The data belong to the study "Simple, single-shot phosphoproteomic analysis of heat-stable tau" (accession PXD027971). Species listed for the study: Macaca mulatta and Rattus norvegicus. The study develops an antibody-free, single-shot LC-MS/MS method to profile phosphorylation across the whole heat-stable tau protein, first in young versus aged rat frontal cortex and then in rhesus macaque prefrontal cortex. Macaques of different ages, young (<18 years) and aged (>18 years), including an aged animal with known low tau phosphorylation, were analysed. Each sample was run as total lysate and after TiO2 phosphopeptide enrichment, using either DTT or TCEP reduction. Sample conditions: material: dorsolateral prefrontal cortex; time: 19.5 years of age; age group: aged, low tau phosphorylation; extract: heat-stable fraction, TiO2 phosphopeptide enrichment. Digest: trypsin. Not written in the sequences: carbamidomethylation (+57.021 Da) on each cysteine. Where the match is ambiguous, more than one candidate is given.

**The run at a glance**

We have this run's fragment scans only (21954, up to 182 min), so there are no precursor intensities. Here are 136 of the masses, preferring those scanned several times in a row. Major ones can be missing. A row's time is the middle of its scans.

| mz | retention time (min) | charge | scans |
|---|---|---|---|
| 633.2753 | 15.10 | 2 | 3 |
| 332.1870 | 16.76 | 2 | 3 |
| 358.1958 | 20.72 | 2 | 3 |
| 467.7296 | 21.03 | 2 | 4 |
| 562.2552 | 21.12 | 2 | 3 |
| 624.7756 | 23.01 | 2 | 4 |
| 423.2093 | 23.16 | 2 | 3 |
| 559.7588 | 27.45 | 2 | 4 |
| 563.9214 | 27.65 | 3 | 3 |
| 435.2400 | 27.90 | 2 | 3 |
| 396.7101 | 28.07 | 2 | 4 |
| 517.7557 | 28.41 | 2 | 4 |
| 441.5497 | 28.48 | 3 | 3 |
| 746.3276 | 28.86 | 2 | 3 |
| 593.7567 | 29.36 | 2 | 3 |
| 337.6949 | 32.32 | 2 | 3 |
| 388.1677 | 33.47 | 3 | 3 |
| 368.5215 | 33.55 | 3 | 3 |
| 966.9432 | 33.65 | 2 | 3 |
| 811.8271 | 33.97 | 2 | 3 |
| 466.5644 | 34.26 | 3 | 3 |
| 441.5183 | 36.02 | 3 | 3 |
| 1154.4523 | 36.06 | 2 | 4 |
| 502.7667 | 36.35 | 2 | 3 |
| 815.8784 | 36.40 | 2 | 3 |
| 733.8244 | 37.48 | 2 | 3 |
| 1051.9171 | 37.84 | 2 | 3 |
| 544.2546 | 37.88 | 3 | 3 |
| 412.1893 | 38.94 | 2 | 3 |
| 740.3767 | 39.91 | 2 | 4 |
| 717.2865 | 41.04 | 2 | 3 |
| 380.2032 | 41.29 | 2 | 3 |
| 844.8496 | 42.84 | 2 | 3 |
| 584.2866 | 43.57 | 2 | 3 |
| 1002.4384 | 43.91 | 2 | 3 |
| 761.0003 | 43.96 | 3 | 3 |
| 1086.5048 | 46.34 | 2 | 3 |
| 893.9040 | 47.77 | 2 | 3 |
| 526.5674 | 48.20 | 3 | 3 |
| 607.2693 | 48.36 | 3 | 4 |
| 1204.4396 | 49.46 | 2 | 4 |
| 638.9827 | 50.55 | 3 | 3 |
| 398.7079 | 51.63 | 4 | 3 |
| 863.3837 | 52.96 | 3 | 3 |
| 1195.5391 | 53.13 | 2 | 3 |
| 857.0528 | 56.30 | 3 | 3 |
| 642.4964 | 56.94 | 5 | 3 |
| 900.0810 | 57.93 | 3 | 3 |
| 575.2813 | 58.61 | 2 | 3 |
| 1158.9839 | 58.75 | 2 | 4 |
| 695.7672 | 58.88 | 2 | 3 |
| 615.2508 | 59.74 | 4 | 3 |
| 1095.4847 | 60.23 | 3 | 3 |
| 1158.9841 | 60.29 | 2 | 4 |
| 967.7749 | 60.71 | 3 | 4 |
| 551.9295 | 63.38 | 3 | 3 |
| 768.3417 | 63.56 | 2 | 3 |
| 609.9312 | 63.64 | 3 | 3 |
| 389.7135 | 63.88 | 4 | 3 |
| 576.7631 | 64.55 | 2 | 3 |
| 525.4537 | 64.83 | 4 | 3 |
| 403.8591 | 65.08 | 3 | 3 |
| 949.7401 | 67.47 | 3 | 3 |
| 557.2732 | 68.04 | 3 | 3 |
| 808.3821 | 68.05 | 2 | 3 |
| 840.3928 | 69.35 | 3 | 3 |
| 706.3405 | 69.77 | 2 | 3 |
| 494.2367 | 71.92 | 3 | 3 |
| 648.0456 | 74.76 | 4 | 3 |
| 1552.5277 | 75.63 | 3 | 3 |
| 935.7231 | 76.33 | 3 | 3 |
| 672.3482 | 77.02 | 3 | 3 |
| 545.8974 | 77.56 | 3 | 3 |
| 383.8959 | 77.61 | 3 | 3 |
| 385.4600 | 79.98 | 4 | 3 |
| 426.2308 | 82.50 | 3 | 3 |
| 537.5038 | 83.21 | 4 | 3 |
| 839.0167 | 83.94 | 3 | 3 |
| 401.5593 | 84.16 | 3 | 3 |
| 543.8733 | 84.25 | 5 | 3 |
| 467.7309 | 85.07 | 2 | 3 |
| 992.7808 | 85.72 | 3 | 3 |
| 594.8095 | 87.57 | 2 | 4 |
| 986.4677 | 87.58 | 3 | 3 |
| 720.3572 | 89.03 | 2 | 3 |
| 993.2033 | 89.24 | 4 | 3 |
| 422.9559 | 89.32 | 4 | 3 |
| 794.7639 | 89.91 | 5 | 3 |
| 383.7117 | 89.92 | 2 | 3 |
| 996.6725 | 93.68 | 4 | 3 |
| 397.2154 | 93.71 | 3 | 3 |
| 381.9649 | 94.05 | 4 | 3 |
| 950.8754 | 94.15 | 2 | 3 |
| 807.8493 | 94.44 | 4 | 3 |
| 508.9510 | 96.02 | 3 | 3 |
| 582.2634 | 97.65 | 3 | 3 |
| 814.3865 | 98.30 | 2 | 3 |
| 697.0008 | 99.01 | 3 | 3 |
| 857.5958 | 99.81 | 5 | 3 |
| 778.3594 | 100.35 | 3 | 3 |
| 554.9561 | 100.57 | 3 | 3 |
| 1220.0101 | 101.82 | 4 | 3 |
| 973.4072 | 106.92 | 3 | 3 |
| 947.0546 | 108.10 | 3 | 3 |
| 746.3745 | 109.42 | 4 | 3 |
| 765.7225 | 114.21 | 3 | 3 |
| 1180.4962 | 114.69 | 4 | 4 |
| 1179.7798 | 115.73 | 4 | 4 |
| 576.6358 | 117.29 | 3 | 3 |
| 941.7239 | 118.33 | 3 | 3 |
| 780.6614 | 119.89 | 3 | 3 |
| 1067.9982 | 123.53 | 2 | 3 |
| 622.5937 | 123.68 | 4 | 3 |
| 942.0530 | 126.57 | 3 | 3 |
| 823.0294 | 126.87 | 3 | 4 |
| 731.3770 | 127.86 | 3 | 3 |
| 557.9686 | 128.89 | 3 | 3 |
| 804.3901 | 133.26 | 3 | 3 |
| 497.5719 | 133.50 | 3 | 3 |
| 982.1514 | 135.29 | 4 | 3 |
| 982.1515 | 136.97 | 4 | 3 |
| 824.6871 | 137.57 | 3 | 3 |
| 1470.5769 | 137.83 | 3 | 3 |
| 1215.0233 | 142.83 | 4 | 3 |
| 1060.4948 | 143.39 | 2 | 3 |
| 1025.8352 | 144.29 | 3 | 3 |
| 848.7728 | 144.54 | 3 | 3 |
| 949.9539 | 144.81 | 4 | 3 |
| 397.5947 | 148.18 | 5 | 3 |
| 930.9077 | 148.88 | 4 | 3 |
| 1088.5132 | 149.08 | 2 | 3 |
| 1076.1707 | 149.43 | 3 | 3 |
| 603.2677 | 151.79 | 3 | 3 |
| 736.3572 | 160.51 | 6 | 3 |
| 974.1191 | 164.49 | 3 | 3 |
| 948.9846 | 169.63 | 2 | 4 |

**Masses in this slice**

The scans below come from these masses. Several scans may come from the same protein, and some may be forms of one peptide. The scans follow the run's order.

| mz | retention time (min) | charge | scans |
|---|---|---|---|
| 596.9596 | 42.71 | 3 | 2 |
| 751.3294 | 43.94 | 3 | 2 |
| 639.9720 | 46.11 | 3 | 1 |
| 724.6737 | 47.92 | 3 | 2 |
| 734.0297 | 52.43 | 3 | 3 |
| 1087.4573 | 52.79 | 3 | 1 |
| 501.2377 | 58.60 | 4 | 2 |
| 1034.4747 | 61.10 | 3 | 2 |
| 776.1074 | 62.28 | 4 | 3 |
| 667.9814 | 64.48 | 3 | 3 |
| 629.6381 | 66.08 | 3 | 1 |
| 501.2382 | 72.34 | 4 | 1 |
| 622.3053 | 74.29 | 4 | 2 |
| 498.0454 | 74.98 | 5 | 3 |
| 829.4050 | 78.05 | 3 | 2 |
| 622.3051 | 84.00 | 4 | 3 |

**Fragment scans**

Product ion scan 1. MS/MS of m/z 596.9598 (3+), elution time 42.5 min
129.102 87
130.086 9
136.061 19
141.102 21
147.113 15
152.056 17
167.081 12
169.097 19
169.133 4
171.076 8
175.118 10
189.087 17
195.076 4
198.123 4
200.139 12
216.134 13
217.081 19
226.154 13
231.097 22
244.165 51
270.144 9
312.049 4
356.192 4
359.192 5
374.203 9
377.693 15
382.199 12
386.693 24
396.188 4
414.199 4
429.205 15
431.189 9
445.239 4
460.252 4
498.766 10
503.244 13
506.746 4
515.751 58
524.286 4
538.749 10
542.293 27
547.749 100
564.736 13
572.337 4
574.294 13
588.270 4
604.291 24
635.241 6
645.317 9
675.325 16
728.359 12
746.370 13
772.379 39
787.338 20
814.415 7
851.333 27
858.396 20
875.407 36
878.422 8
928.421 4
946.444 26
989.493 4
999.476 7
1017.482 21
ID: KGEGTTATEAAPATGSKPD
Assignment confidence: firm, 99%
Labelled peaks: b2-NH3 at 169.10, y2 at 231.10, internal PAT at 270.14, y3 at 359.19, internal TGSK at 374.20, y8-H2O++ at 377.69, y8++ at 386.69, internal PATGS at 414.20, y5 at 503.24, internal PATGSK at 542.29, y6 at 604.29, b7 at 645.32, y7 at 675.33, b8-H2O at 728.36, b8 at 746.37, y8 at 772.38, b9 at 875.41, b10 at 946.44, a11 at 989.49, b11-H2O at 999.48, b11 at 1017.48

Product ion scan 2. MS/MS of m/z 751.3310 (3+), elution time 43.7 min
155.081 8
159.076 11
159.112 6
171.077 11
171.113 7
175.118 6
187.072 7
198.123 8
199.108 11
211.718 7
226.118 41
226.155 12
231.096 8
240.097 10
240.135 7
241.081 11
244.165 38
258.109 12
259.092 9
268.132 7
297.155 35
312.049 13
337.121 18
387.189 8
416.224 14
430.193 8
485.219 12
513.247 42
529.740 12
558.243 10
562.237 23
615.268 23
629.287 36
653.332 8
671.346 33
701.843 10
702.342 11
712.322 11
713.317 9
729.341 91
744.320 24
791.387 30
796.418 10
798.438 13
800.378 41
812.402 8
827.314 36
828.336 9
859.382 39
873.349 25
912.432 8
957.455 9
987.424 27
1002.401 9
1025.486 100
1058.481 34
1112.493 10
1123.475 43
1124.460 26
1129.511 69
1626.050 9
ID: KGEGDAATEQAAPQAPASS[Phospho]EEK
Assignment confidence: tentative, 45%
Lower-ranked matches: KGEGDAATEQAAPQAPAS[Phospho]SEEK, tentative, 45%
Labelled peaks for the first candidate: internal AS at 159.08, internal GE at 187.07, internal PQ-CO at 198.12, internal PQ at 226.12, internal TE at 231.10, internal EQ-H2O at 240.10, internal AAP at 240.14, internal EE-H2O at 241.08, internal EQ at 258.11, internal EE at 259.09, b3-H2O at 297.16, y3-H2O at 387.19, b9++ at 430.19, b10-H2O++ at 485.22, y10-H3PO4++ at 513.25, b11++ at 529.74, b6 at 558.24, y10++ at 562.24, b7 at 629.29, b8-H2O at 712.32, b8-NH3 at 713.32, y7-H3PO4 at 729.34, y8-H3PO4 at 800.38, y7 at 827.31, b9 at 859.38, b10 at 987.42, y10-H3PO4 at 1025.49, b11 at 1058.48, b12-NH3 at 1112.49, y10 at 1123.48, b12 at 1129.51

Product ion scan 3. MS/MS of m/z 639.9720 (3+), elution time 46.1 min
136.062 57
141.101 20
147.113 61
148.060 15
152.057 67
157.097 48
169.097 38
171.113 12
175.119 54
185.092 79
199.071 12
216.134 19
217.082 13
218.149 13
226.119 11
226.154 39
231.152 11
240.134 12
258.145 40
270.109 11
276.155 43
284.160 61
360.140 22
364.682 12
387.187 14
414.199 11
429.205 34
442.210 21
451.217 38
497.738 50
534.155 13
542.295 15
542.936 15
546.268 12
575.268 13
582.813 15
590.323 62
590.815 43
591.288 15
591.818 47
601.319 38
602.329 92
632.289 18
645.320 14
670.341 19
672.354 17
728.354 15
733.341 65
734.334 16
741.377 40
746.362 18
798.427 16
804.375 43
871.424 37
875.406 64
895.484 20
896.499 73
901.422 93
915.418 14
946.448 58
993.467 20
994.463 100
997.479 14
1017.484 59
Relative to scan 1, this peptide measures about 129.04 Da heavier. Recurring here: scan 1's b7, b8, b9, b10 and b11. Moved by the same mass: that scan's y2 to 360.14 (y3 here), y5 to 632.29 (y6 here), y6 to 733.34 (y7 here), y7 to 804.38 (y8 here), y8 to 901.42 (y9 here).
ID: KGEGTTATEAAPATGSKPDE
Assignment confidence: firm, 99%
Labelled peaks: y1 at 148.06, b2-NH3 at 169.10, internal AAP at 240.13, y3 at 360.14, b8-H2O++ at 364.68, internal PATGS at 414.20, b9-H2O++ at 429.21, y9-H2O++ at 442.21, y9++ at 451.22, internal PATGSK at 542.30, y5 at 575.27, y6 at 632.29, b7 at 645.32, b8-H2O at 728.35, y7 at 733.34, b8 at 746.36, y8 at 804.38, b9 at 875.41, y9 at 901.42, b10 at 946.45, b11 at 1017.48

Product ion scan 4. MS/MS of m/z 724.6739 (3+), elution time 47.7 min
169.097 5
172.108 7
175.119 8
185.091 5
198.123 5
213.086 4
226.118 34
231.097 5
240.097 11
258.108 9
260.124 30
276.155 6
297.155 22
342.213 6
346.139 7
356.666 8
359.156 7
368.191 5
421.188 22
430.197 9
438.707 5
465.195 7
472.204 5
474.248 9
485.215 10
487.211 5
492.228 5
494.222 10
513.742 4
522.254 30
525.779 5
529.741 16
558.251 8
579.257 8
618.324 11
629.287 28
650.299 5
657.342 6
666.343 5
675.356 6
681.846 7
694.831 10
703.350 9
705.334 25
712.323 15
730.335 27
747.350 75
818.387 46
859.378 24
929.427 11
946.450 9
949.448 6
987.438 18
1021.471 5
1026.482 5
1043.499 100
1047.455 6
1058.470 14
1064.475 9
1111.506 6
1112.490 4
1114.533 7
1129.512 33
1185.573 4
ID: KGEGDAATEQAAPQAPASSEEK
Assignment confidence: firm, 99%
Labelled peaks: b2-NH3 at 169.10, internal PQ-CO at 198.12, internal TE-H2O at 213.09, internal PQ at 226.12, internal TE at 231.10, internal EQ-H2O at 240.10, internal EQ at 258.11, y2 at 276.16, b3-H2O at 297.16, b8-H2O++ at 356.67, internal TEQ at 359.16, internal QAAP at 368.19, b9-H2O++ at 421.19, b9++ at 430.20, internal PASSE at 472.20, b10-H2O++ at 485.22, b5 at 487.21, y4 at 492.23, b10++ at 494.22, y10-NH3++ at 513.74, y10++ at 522.25, b11++ at 529.74, b6 at 558.25, y5 at 579.26, b7 at 629.29, y6 at 650.30, b8-H2O at 712.32, b8 at 730.34, y7 at 747.35, y8 at 818.39, b9 at 859.38, y19++ at 929.43, y9 at 946.45, b10 at 987.44, y10 at 1043.50, b11 at 1058.47, b12-H2O at 1111.51, b12-NH3 at 1112.49, y11 at 1114.53, b12 at 1129.51, y12 at 1185.57

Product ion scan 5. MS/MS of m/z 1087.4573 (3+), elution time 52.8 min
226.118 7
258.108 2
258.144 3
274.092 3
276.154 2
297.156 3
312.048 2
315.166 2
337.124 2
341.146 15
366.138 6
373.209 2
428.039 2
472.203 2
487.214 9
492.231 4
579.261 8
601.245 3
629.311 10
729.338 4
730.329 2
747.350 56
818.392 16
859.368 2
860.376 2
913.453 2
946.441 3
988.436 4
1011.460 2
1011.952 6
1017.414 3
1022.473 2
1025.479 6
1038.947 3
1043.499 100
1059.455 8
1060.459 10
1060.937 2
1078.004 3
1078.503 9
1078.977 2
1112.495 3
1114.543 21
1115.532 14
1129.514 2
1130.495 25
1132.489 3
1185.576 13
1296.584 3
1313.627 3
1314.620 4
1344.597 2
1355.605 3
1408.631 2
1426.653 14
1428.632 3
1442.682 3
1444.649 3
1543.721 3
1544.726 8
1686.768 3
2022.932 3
Against scan 4, this peptide measures about 1088.35 Da heavier. Shared peaks include scan 4's y4, y5, y7, y8, y9, y10, y11 and y12.
ID: AGET[Phospho]PS[Phospho]EEKKGEGDAATEQAAPQAPASSEEK
Assignment confidence: good, 90%
Lower-ranked matches: AGET[Phospho]PSEEKKGEGDAAT[Phospho]EQAAPQAPASSEEK, speculative, 5%
Labelled peaks for the first candidate: internal PQ at 226.12, b3 at 258.11, y2-H2O at 258.14, y2 at 276.15, internal APQ at 297.16, internal KGE at 315.17, b4-H3PO4 at 341.15, internal PASSE at 472.20, y4 at 492.23, y5 at 579.26, internal PASSEE at 601.25, y7-H2O at 729.34, y7-NH3 at 730.33, y7 at 747.35, y8 at 818.39, y9 at 946.44, y21++ at 1022.47, y10-H2O at 1025.48, y10 at 1043.50, b21-H3PO4++ at 1060.46, y22-NH3++ at 1078.00, y11 at 1114.54, y12 at 1185.58, y13-NH3 at 1296.58, y13 at 1313.63, y13 13C at 1314.62, y14 at 1442.68, y15 at 1543.72

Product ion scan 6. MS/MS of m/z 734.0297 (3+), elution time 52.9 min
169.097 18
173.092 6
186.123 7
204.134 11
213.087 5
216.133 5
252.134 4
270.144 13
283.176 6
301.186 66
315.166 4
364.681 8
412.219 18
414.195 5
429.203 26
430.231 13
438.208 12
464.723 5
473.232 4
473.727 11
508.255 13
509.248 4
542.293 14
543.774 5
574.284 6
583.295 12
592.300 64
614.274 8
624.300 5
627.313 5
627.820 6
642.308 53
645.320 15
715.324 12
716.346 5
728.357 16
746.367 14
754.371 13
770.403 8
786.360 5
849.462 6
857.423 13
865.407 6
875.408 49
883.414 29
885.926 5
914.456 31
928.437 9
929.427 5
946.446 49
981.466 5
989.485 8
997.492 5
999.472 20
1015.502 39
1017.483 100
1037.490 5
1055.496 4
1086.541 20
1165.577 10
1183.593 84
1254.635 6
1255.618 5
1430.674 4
Against scan 3, this peptide measures about 282.17 Da heavier. The peaks in common include scan 3's b7, b8, b9, b10 and b11. Moved by the same mass: that scan's y1 to 430.23 (y4 here), y3 to 642.31 (y6 here), y6 to 914.46 (y9 here), y7 to 1015.50 (y10 here), y8 to 1086.54 (y11 here).
ID: KGEGTTATEAAPATGSKPDEPGK
Assignment confidence: firm, 99%
Labelled peaks: b2-NH3 at 169.10, internal TA at 173.09, b2 at 186.12, y2 at 204.13, internal PD at 213.09, internal SK at 216.13, internal PAT-H2O at 252.13, internal PAT at 270.14, y3-H2O at 283.18, y3 at 301.19, b3 at 315.17, b8-H2O++ at 364.68, y4-H2O at 412.22, internal PATGS at 414.20, b9-H2O++ at 429.20, y4 at 430.23, b9++ at 438.21, b10-H2O++ at 464.72, b5 at 473.23, b10++ at 473.73, y10++ at 508.26, b11++ at 509.25, internal PATGSK at 542.29, y11++ at 543.77, b6 at 574.28, y12-H2O++ at 583.30, y12++ at 592.30, y6-H2O at 624.30, b7-H2O at 627.31, y13++ at 627.82, y6 at 642.31, b7 at 645.32, p-NH3+++ at 728.36, b8 at 746.37, y7 at 770.40, b9 at 875.41, b19++ at 885.93, y9 at 914.46, b10-H2O at 928.44, b10-NH3 at 929.43, b10 at 946.45, a11 at 989.49, y10-H2O at 997.49, b11-H2O at 999.47, y10 at 1015.50, b11 at 1017.48, y11 at 1086.54, y12-H2O at 1165.58, y12 at 1183.59, y13 at 1254.64, b16 at 1430.67

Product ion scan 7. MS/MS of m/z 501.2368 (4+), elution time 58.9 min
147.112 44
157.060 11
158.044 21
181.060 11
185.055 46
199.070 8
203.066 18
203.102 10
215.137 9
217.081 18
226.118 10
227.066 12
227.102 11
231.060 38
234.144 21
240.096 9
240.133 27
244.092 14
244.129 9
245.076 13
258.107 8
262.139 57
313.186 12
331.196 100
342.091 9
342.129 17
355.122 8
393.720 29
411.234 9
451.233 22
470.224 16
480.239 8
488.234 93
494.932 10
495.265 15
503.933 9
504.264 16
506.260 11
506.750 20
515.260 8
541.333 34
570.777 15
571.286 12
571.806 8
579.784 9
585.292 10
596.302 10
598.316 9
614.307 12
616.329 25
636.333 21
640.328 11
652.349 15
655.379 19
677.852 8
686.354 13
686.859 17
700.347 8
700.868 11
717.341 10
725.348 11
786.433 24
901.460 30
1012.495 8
ID: N[Deamidated]DEDQKIEQDGIKPEDK
Assignment confidence: good, 95%
Labelled peaks: y1 at 147.11, a2 at 203.07, internal DE-CO at 217.08, internal DE-H2O at 227.07, internal PE at 227.10, b2 at 231.06, internal EQ-H2O at 240.10, internal DQ at 244.09, y2-H2O at 244.13, internal DE at 245.08, internal EQ at 258.11, y2 at 262.14, b3-H2O at 342.09, internal PED at 342.13, y7++ at 393.72, y8++ at 451.23, y4-H2O at 470.22, y4 at 488.23, y9-H2O++ at 506.26, y9-NH3++ at 506.75, y9++ at 515.26, y10-H2O++ at 570.78, y10++ at 579.78, y5-H2O at 598.32, y5 at 616.33, y7 at 786.43, y8 at 901.46, y9-NH3 at 1012.50

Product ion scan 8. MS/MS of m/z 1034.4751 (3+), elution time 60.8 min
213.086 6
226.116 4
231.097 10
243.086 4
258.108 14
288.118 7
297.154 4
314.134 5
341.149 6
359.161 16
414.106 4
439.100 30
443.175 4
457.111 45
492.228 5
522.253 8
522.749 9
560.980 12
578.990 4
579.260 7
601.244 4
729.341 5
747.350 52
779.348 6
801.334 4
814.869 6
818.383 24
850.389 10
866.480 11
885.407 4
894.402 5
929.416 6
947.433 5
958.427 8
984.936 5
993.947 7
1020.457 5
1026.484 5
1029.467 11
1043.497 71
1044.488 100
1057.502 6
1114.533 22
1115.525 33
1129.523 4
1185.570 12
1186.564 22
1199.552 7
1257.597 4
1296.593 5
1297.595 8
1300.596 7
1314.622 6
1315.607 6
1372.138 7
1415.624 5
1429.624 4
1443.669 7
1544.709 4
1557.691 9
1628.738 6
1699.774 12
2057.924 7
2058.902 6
Compared with scan 5, the neutral mass is about 158.95 Da lighter. The peaks in common include that scan's b3, y4, y5, y7 and y8.
ID: AGETPSEEKKGEGDAATEQAAPQ[Deamidated]APASSEEK
Assignment confidence: firm, 99%
Labelled peaks: internal ET-H2O at 213.09, internal ET at 231.10, b3 at 258.11, internal GET at 288.12, internal PSE at 314.13, b4-H2O at 341.15, b4 at 359.16, internal PSEE at 443.18, y4 at 492.23, y10++ at 522.75, y5 at 579.26, internal PASSEE at 601.24, y7-H2O at 729.34, y7 at 747.35, b16++ at 779.35, b8 at 801.33, y8 at 818.38, b18-H2O++ at 885.41, b18++ at 894.40, b9 at 929.42, y9 at 947.43, b19++ at 958.43, b20-H2O++ at 984.94, b20++ at 993.95, b21-H2O++ at 1020.46, y10-H2O at 1026.48, b21++ at 1029.47, y10 at 1044.49, b10 at 1057.50, b11 at 1114.53, y11 at 1115.53, y12 at 1186.56, y13-H2O at 1296.59, y13-NH3 at 1297.60, b13 at 1300.60, y13 at 1314.62, y27++ at 1372.14, b14 at 1415.62, y14 at 1443.67, y15 at 1544.71, b16 at 1557.69, b21 at 2057.92

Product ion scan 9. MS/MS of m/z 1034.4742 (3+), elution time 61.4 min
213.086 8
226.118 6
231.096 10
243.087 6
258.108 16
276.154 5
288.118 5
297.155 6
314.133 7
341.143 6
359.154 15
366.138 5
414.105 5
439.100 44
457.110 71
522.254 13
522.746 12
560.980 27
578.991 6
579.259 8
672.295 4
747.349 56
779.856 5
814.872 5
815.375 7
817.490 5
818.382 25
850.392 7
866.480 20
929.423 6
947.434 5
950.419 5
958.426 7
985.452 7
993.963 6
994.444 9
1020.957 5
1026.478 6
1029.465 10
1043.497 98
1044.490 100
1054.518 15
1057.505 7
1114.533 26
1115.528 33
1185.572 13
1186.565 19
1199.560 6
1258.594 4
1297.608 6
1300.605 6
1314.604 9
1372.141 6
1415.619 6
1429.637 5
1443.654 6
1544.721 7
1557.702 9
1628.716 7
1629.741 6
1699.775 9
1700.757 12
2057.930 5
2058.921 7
Same precursor as scan 8. The peaks in common include scan 8's y10, y10++, y11, y12, y13, y14, y15 and y27++.
ID: AGETPSEEKKGEGDAATEQAAPQ[Deamidated]APASSEEK
Assignment confidence: firm, 99%
Labelled peaks: internal ET-H2O at 213.09, internal ET at 231.10, b3 at 258.11, y2 at 276.15, internal GET at 288.12, internal PSE at 314.13, b4-H2O at 341.14, b4 at 359.15, y10++ at 522.75, y5 at 579.26, b7 at 672.30, y7 at 747.35, y8 at 818.38, b9 at 929.42, y9 at 947.43, b19++ at 958.43, b20-NH3++ at 985.45, b20++ at 993.96, y20++ at 994.44, b21-NH3++ at 1020.96, y10-H2O at 1026.48, b21++ at 1029.47, y10 at 1044.49, b10 at 1057.51, b11 at 1114.53, y11 at 1115.53, y12 at 1186.57, y13-NH3 at 1297.61, b13 at 1300.61, y13 at 1314.60, y27++ at 1372.14, b14 at 1415.62, y14 at 1443.65, y15 at 1544.72, b16 at 1557.70, b21 at 2057.93, b21 13C at 2058.92

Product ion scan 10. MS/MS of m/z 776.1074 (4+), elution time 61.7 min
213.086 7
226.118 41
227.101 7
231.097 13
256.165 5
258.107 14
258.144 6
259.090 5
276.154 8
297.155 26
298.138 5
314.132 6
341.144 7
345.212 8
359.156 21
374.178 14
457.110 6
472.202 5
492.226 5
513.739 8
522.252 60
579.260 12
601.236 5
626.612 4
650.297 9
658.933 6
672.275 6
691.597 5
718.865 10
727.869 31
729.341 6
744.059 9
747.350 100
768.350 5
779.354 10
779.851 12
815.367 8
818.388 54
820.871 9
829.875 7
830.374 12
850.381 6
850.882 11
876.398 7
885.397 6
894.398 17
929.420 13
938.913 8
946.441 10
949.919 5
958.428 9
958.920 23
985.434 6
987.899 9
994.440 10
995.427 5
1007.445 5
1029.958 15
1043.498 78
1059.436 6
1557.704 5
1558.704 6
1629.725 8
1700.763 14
Same neutral mass as scan 9, in a different charge state and at about the same time. A modification may sit on another residue here, which would move the fragments between the two sites. Recurring here: scan 9's b3, b4, b9, b16, y2, y5, y7 and y8.
ID: AGETPSEEKKGEGDAATEQ[Deamidated]AAPQAPASSEEK
Assignment confidence: good, 90%
Labelled peaks: internal ET-H2O at 213.09, internal PQ at 226.12, internal ET at 231.10, b3 at 258.11, y2-H2O at 258.14, internal EE at 259.09, y2 at 276.15, internal APQ at 297.16, internal PSE at 314.13, b4-H2O at 341.14, b4 at 359.16, y7++ at 374.18, internal PASSE at 472.20, y4 at 492.23, y10-NH3++ at 513.74, y10++ at 522.25, y5 at 579.26, y6 at 650.30, b7 at 672.28, y7-H2O at 729.34, y7 at 747.35, b16++ at 779.35, b16++ 13C at 779.85, y8 at 818.39, b17-H2O++ at 820.87, b17++ at 829.88, b17++ 13C at 830.37, b18-H2O++ at 885.40, b18++ at 894.40, b9 at 929.42, y9 at 946.44, b19-H2O++ at 949.92, b19++ at 958.92, b20-H2O++ at 985.43, b20++ at 994.44, b21++ at 1029.96, y10 at 1043.50, b16 at 1557.70, b16 13C at 1558.70

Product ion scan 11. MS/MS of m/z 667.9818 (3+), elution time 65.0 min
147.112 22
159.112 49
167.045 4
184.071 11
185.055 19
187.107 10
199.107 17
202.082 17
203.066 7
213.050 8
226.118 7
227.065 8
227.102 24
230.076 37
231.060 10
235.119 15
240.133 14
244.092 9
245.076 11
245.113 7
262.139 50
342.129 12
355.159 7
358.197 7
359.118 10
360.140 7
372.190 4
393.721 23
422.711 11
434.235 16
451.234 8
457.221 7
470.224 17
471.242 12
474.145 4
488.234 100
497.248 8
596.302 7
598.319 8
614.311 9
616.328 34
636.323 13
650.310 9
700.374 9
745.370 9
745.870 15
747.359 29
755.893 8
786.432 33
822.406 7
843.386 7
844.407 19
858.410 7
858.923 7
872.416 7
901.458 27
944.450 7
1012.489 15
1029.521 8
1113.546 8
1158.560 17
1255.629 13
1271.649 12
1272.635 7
The same neutral mass as scan 7, in a different charge state, but 6 min later. A modification may sit on another residue here, which would move the fragments between the two sites. Shared peaks include scan 7's y1, y2, y4, y5, y7, y7++, y8 and y8++.
ID: NDEDQ[Deamidated]KIEQDGIKPEDK
Assignment confidence: fair, 65%
Lower-ranked matches: NDEDQKIEQDGIKPEDK picked at isotope +1, speculative, 35%
Labelled peaks for the first candidate: y1 at 147.11, internal PE-CO at 199.11, a2 at 202.08, b2-NH3 at 213.05, internal DE-H2O at 227.07, internal PE at 227.10, b2 at 230.08, internal QD at 244.09, internal DE at 245.08, y2-NH3 at 245.11, y2 at 262.14, internal PED at 342.13, b3 at 359.12, y7++ at 393.72, y8++ at 451.23, y4-H2O at 470.22, b4 at 474.15, y4 at 488.23, y5-H2O at 598.32, y5 at 616.33, y11++ at 636.32, y12++ at 700.37, y13-H2O++ at 755.89, y7 at 786.43, y14++ at 822.41, y8 at 901.46, y16++ at 944.45, y9-NH3 at 1012.49, y9 at 1029.52, y10 at 1158.56, y11 at 1271.65

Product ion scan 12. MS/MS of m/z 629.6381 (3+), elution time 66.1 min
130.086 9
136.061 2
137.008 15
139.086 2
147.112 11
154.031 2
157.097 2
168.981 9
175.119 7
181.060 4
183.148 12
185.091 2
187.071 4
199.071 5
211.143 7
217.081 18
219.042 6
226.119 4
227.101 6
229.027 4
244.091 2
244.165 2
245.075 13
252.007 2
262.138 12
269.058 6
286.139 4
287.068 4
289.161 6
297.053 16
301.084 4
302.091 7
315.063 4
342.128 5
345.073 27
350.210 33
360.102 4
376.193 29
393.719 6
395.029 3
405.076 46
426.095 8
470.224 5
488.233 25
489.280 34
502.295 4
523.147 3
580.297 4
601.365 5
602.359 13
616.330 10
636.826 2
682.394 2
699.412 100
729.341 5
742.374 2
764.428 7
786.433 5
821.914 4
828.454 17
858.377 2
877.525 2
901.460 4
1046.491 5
Compared with scan 7, this peptide measures about 115.03 Da lighter. Recurring here: that scan's y1, y2, y4, y5, y7, y7++ and y8.
ID: DEDQKIEQDGIKPEDK
Assignment confidence: firm, 99%
Labelled peaks: y1-NH3 at 130.09, y1 at 147.11, a2 at 217.08, b2 at 245.08, y2 at 262.14, internal DGI at 286.14, internal PED at 342.13, b3 at 360.10, y7++ at 393.72, y4-H2O at 470.22, y4 at 488.23, y5 at 616.33, b6 at 729.34, y7 at 786.43, y14++ at 821.91, b7 at 858.38, y8 at 901.46

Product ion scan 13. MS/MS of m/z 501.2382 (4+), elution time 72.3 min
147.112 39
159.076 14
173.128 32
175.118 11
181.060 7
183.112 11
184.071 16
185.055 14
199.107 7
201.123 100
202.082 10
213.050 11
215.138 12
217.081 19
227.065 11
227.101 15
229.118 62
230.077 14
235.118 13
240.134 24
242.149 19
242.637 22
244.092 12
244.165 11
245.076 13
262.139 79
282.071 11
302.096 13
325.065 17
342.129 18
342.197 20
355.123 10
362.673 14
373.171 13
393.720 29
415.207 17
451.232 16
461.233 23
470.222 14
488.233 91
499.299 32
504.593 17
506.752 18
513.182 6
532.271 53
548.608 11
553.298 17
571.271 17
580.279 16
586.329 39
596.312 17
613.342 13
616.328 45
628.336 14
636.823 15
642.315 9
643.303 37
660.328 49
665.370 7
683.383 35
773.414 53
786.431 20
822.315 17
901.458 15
The same precursor as scan 7, but 13 min later. A modification may sit on another residue here, which would move the fragments between the two sites. Recurring here: scan 7's y1, y2, y4, y5, y7, y7++, y8 and y8++.
ID: NDEDQKIEQ[Deamidated]DGIKPEDK
Assignment confidence: fair, 70%
Lower-ranked matches: NDEDQKIEQDGIKPEDK picked at isotope +1, speculative, 20%; NDEDQ[Deamidated]KIEQDGIKPEDK, speculative, 5%
Labelled peaks for the first candidate: y1 at 147.11, a2 at 202.08, b2-NH3 at 213.05, b2 at 230.08, y2 at 262.14, internal Q[Deamidated]DG at 302.10, internal PED at 342.13, y3-H2O at 373.17, y7++ at 393.72, y8++ at 451.23, y4-H2O at 470.22, y4 at 488.23, y9-H2O++ at 506.75, y14+++ at 548.61, y10-H2O++ at 571.27, y10++ at 580.28, y5 at 616.33, y11++ at 636.82, y7 at 786.43, y8 at 901.46

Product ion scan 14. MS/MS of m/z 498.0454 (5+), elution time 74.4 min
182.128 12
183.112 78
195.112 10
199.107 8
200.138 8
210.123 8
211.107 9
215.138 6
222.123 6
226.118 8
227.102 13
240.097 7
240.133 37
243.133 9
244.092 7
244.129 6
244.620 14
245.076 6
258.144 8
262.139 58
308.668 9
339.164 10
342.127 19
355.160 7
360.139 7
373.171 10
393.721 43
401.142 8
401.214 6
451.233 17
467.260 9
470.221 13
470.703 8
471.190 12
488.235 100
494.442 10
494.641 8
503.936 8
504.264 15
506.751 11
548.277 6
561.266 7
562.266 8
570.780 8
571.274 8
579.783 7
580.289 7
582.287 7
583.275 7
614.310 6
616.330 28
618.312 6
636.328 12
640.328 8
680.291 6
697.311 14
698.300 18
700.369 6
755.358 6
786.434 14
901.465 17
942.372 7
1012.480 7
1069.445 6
Relative to scan 7, this peptide measures about 484.27 Da heavier. Recurring here: that scan's y2, y4, y5, y7, y7++, y8, y8++ and y10++.
ID: QVEKN[Deamidated]DEDQKIEQDGIKPEDK
Assignment confidence: fair, 75%
Lower-ranked matches: QVEKNDEDQKIEQDGIKPEDK picked at isotope +1, speculative, 10%
Labelled peaks for the first candidate: internal PE-CO at 199.11, a2 at 200.14, b2-H2O at 210.12, b2-NH3 at 211.11, internal IE-CO at 215.14, internal PE at 227.10, internal EK-H2O at 240.13, internal IE at 243.13, internal DQ at 244.09, y2-H2O at 244.13, y4++ at 244.62, internal DE at 245.08, internal EK at 258.14, y2 at 262.14, y5++ at 308.67, b3-H2O at 339.16, internal PED at 342.13, y3-H2O at 373.17, y7++ at 393.72, y8++ at 451.23, y4-H2O at 470.22, b8-H2O++ at 471.19, y4 at 488.24, p-H2O^5 at 494.44, p-NH3^5 at 494.64, y9-NH3++ at 506.75, y14+++ at 548.28, y10-H2O++ at 570.78, y10-NH3++ at 571.27, y10++ at 579.78, y10++ 13C at 580.29, b5-H2O at 582.29, b5-NH3 at 583.28, y5 at 616.33, y11++ at 636.33, b6-H2O at 697.31, b6-NH3 at 698.30, y12++ at 700.37, y7 at 786.43, y8 at 901.47, b8-NH3 at 942.37, y9-NH3 at 1012.48, b9-H2O at 1069.45

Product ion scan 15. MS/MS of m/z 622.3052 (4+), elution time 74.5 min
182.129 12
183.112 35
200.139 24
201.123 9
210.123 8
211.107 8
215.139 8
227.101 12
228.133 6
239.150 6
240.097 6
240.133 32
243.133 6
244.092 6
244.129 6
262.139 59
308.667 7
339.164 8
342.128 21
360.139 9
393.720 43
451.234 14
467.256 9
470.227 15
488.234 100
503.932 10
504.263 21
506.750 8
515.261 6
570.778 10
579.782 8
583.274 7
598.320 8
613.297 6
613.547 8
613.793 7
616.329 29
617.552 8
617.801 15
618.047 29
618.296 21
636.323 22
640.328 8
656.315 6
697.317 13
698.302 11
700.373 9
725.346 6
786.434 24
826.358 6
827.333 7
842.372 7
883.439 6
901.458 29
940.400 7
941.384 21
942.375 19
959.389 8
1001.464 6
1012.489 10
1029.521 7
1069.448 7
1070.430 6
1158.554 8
Compared with scan 7, the neutral mass is about 484.27 Da heavier. Shared peaks include that scan's y4, y5, y7, y7++, y8, y8++, y9++ and y10++.
ID: QVEKN[Deamidated]DEDQKIEQDGIKPEDK
Assignment confidence: good, 95%
Labelled peaks: a2 at 200.14, b2-H2O at 210.12, b2-NH3 at 211.11, internal IE-CO at 215.14, internal PE at 227.10, b2 at 228.13, internal IE at 243.13, internal DQ at 244.09, y2-H2O at 244.13, y2 at 262.14, y5++ at 308.67, b3-H2O at 339.16, internal PED at 342.13, y7++ at 393.72, y8++ at 451.23, y12+++ at 467.26, y4-H2O at 470.23, y4 at 488.23, y9-NH3++ at 506.75, y9++ at 515.26, y10-H2O++ at 570.78, y10++ at 579.78, b5-NH3 at 583.27, y5-H2O at 598.32, y5 at 616.33, p-H2O++++ at 617.80, p-NH3++++ at 618.05, p-NH3++++ 13C at 618.30, y11++ at 636.32, b6-H2O at 697.32, b6-NH3 at 698.30, y12++ at 700.37, y7 at 786.43, b7-H2O at 826.36, b7-NH3 at 827.33, b14-NH3++ at 842.37, y8-H2O at 883.44, y8 at 901.46, b8-H2O at 941.38, b8-NH3 at 942.38, b8 at 959.39, y17++ at 1001.46, y9-NH3 at 1012.49, y9 at 1029.52, b9-H2O at 1069.45, b9-NH3 at 1070.43, y10 at 1158.55

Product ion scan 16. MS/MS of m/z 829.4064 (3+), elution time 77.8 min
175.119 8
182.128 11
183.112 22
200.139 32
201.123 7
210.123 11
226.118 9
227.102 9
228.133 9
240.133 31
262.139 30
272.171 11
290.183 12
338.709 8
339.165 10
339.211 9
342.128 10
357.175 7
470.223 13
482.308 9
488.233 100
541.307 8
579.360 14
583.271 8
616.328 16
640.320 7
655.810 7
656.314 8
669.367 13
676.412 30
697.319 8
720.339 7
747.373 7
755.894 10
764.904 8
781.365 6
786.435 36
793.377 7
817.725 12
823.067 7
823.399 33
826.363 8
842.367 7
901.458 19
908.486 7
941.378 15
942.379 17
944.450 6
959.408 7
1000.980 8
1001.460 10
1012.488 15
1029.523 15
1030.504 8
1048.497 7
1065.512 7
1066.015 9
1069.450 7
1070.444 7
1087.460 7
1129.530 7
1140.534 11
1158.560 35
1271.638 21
Same neutral mass as scan 15, at another charge, but 3 min later. The peaks in common include scan 15's y2, y4, y5, y7, y8, y9, y10 and y17++.
ID: QVEKN[Deamidated]DEDQKIEQDGIKPEDK
Assignment confidence: good, 90%
Lower-ranked matches: QVEKNDEDQ[Deamidated]KIEQDGIKPEDK, speculative, 5%
Labelled peaks for the first candidate: a2 at 200.14, b2-H2O at 210.12, internal PE at 227.10, b2 at 228.13, y2 at 262.14, b3-H2O at 339.17, internal PED at 342.13, b3 at 357.18, y4-H2O at 470.22, y4 at 488.23, b5-NH3 at 583.27, y5 at 616.33, b11-H2O++ at 655.81, b11-NH3++ at 656.31, b6-H2O at 697.32, b12-H2O++ at 720.34, y13-NH3++ at 755.89, y7 at 786.44, b13++ at 793.38, p-H2O+++ at 823.40, b7-H2O at 826.36, b14-NH3++ at 842.37, y8 at 901.46, b8-H2O at 941.38, b8-NH3 at 942.38, b8 at 959.41, y17++ at 1001.46, y9-NH3 at 1012.49, y9 at 1029.52, b18++ at 1048.50, y18++ at 1065.51, y18++ 13C at 1066.02, b9-H2O at 1069.45, b9-H2O 13C at 1070.44, b9 at 1087.46, y10-H2O at 1140.53, y10 at 1158.56, y11 at 1271.64

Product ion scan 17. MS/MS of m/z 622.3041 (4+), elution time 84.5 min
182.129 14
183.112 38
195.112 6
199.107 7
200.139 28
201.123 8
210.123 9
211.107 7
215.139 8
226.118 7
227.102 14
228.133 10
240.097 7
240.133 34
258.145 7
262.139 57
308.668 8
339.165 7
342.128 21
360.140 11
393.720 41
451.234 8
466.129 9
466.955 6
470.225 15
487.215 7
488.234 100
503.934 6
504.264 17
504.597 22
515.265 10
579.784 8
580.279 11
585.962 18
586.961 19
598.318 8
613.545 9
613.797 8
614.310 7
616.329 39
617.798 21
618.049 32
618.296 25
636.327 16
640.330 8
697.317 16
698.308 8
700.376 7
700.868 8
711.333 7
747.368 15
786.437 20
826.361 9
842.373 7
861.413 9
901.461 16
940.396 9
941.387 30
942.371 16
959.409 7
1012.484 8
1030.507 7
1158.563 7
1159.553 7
Same precursor as scan 15, but 10 min later. Recurring here: that scan's y7++, y8, y8++, y9++, y10, y10++, y11++ and y12++.
ID: QVEKN[Deamidated]DEDQKIEQDGIKPEDK
Assignment confidence: tentative, 60%
Lower-ranked matches: QVEKNDEDQKIEQDGIKPEDK picked at isotope +1, speculative, 25%
Labelled peaks for the first candidate: internal PE-CO at 199.11, a2 at 200.14, b2-H2O at 210.12, b2-NH3 at 211.11, internal PE at 227.10, b2 at 228.13, internal EK-H2O at 240.13, internal EK at 258.15, y2 at 262.14, y5++ at 308.67, b3-H2O at 339.17, internal PED at 342.13, y7++ at 393.72, y8++ at 451.23, y4-H2O at 470.23, y4 at 488.23, y9++ at 515.27, y10++ at 579.78, y5-H2O at 598.32, y5 at 616.33, p-H2O++++ at 617.80, p-NH3++++ at 618.05, p-NH3++++ 13C at 618.30, y11++ at 636.33, b6-H2O at 697.32, y12++ at 700.38, y7 at 786.44, b7-H2O at 826.36, b14-NH3++ at 842.37, y8 at 901.46, b8-H2O at 941.39, b8-NH3 at 942.37, y9-NH3 at 1012.48, y10 at 1158.56

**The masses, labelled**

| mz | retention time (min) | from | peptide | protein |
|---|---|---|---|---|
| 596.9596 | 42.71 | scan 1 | KGEGTTATEAAPATGSKPD | Neuromodulin (G7MKD0) |
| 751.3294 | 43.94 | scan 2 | KGEGDAATEQAAPQAPASS[Phospho]EEK (site uncertain) | Neuromodulin (G7MKD0) |
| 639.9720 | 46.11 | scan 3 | KGEGTTATEAAPATGSKPDE | Neuromodulin (G7MKD0) |
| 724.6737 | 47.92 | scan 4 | KGEGDAATEQAAPQAPASSEEK | Neuromodulin (G7MKD0) |
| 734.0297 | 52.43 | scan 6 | KGEGTTATEAAPATGSKPDEPGK | Neuromodulin (G7MKD0) |
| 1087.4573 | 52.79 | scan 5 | AGET[Phospho]PS[Phospho]EEKKGEGDAATEQAAPQAPASSEEK (site uncertain) | Neuromodulin (G7MKD0) |
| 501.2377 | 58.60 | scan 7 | N[Deamidated]DEDQKIEQDGIKPEDK | Neuromodulin (G7MKD0) |
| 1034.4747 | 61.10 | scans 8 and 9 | AGETPSEEKKGEGDAATEQAAPQ[Deamidated]APASSEEK | Neuromodulin (G7MKD0) |
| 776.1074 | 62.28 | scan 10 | AGETPSEEKKGEGDAATEQ[Deamidated]AAPQAPASSEEK | Neuromodulin (G7MKD0) |
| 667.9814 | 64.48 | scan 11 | NDEDQ[Deamidated]KIEQDGIKPEDK (modification uncertain) | Neuromodulin (G7MKD0) |
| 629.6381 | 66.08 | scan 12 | DEDQKIEQDGIKPEDK | Neuromodulin (G7MKD0) |
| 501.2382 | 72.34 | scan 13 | NDEDQKIEQ[Deamidated]DGIKPEDK (modification uncertain) | Neuromodulin (G7MKD0) |
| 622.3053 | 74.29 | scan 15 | QVEKN[Deamidated]DEDQKIEQDGIKPEDK | a variant or close relative of Neuromodulin (G7MKD0) |
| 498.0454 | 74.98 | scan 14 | QVEKN[Deamidated]DEDQKIEQDGIKPEDK (modification uncertain) | a variant or close relative of Neuromodulin (G7MKD0) |
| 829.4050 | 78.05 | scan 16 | QVEKN[Deamidated]DEDQKIEQDGIKPEDK (site uncertain) | a variant or close relative of Neuromodulin (G7MKD0) |
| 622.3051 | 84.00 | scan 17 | QVEKN[Deamidated]DEDQKIEQDGIKPEDK (modification uncertain) | a variant or close relative of Neuromodulin (G7MKD0) |

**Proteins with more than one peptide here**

- Scans 1, 2, 3, 4, 5, 6, 7, 8, 9, 10, 11, 12, 13, 14, 15, 16 and 17: 8 peptides of Neuromodulin (EGK_11312, G7MKD0) or of its close relatives.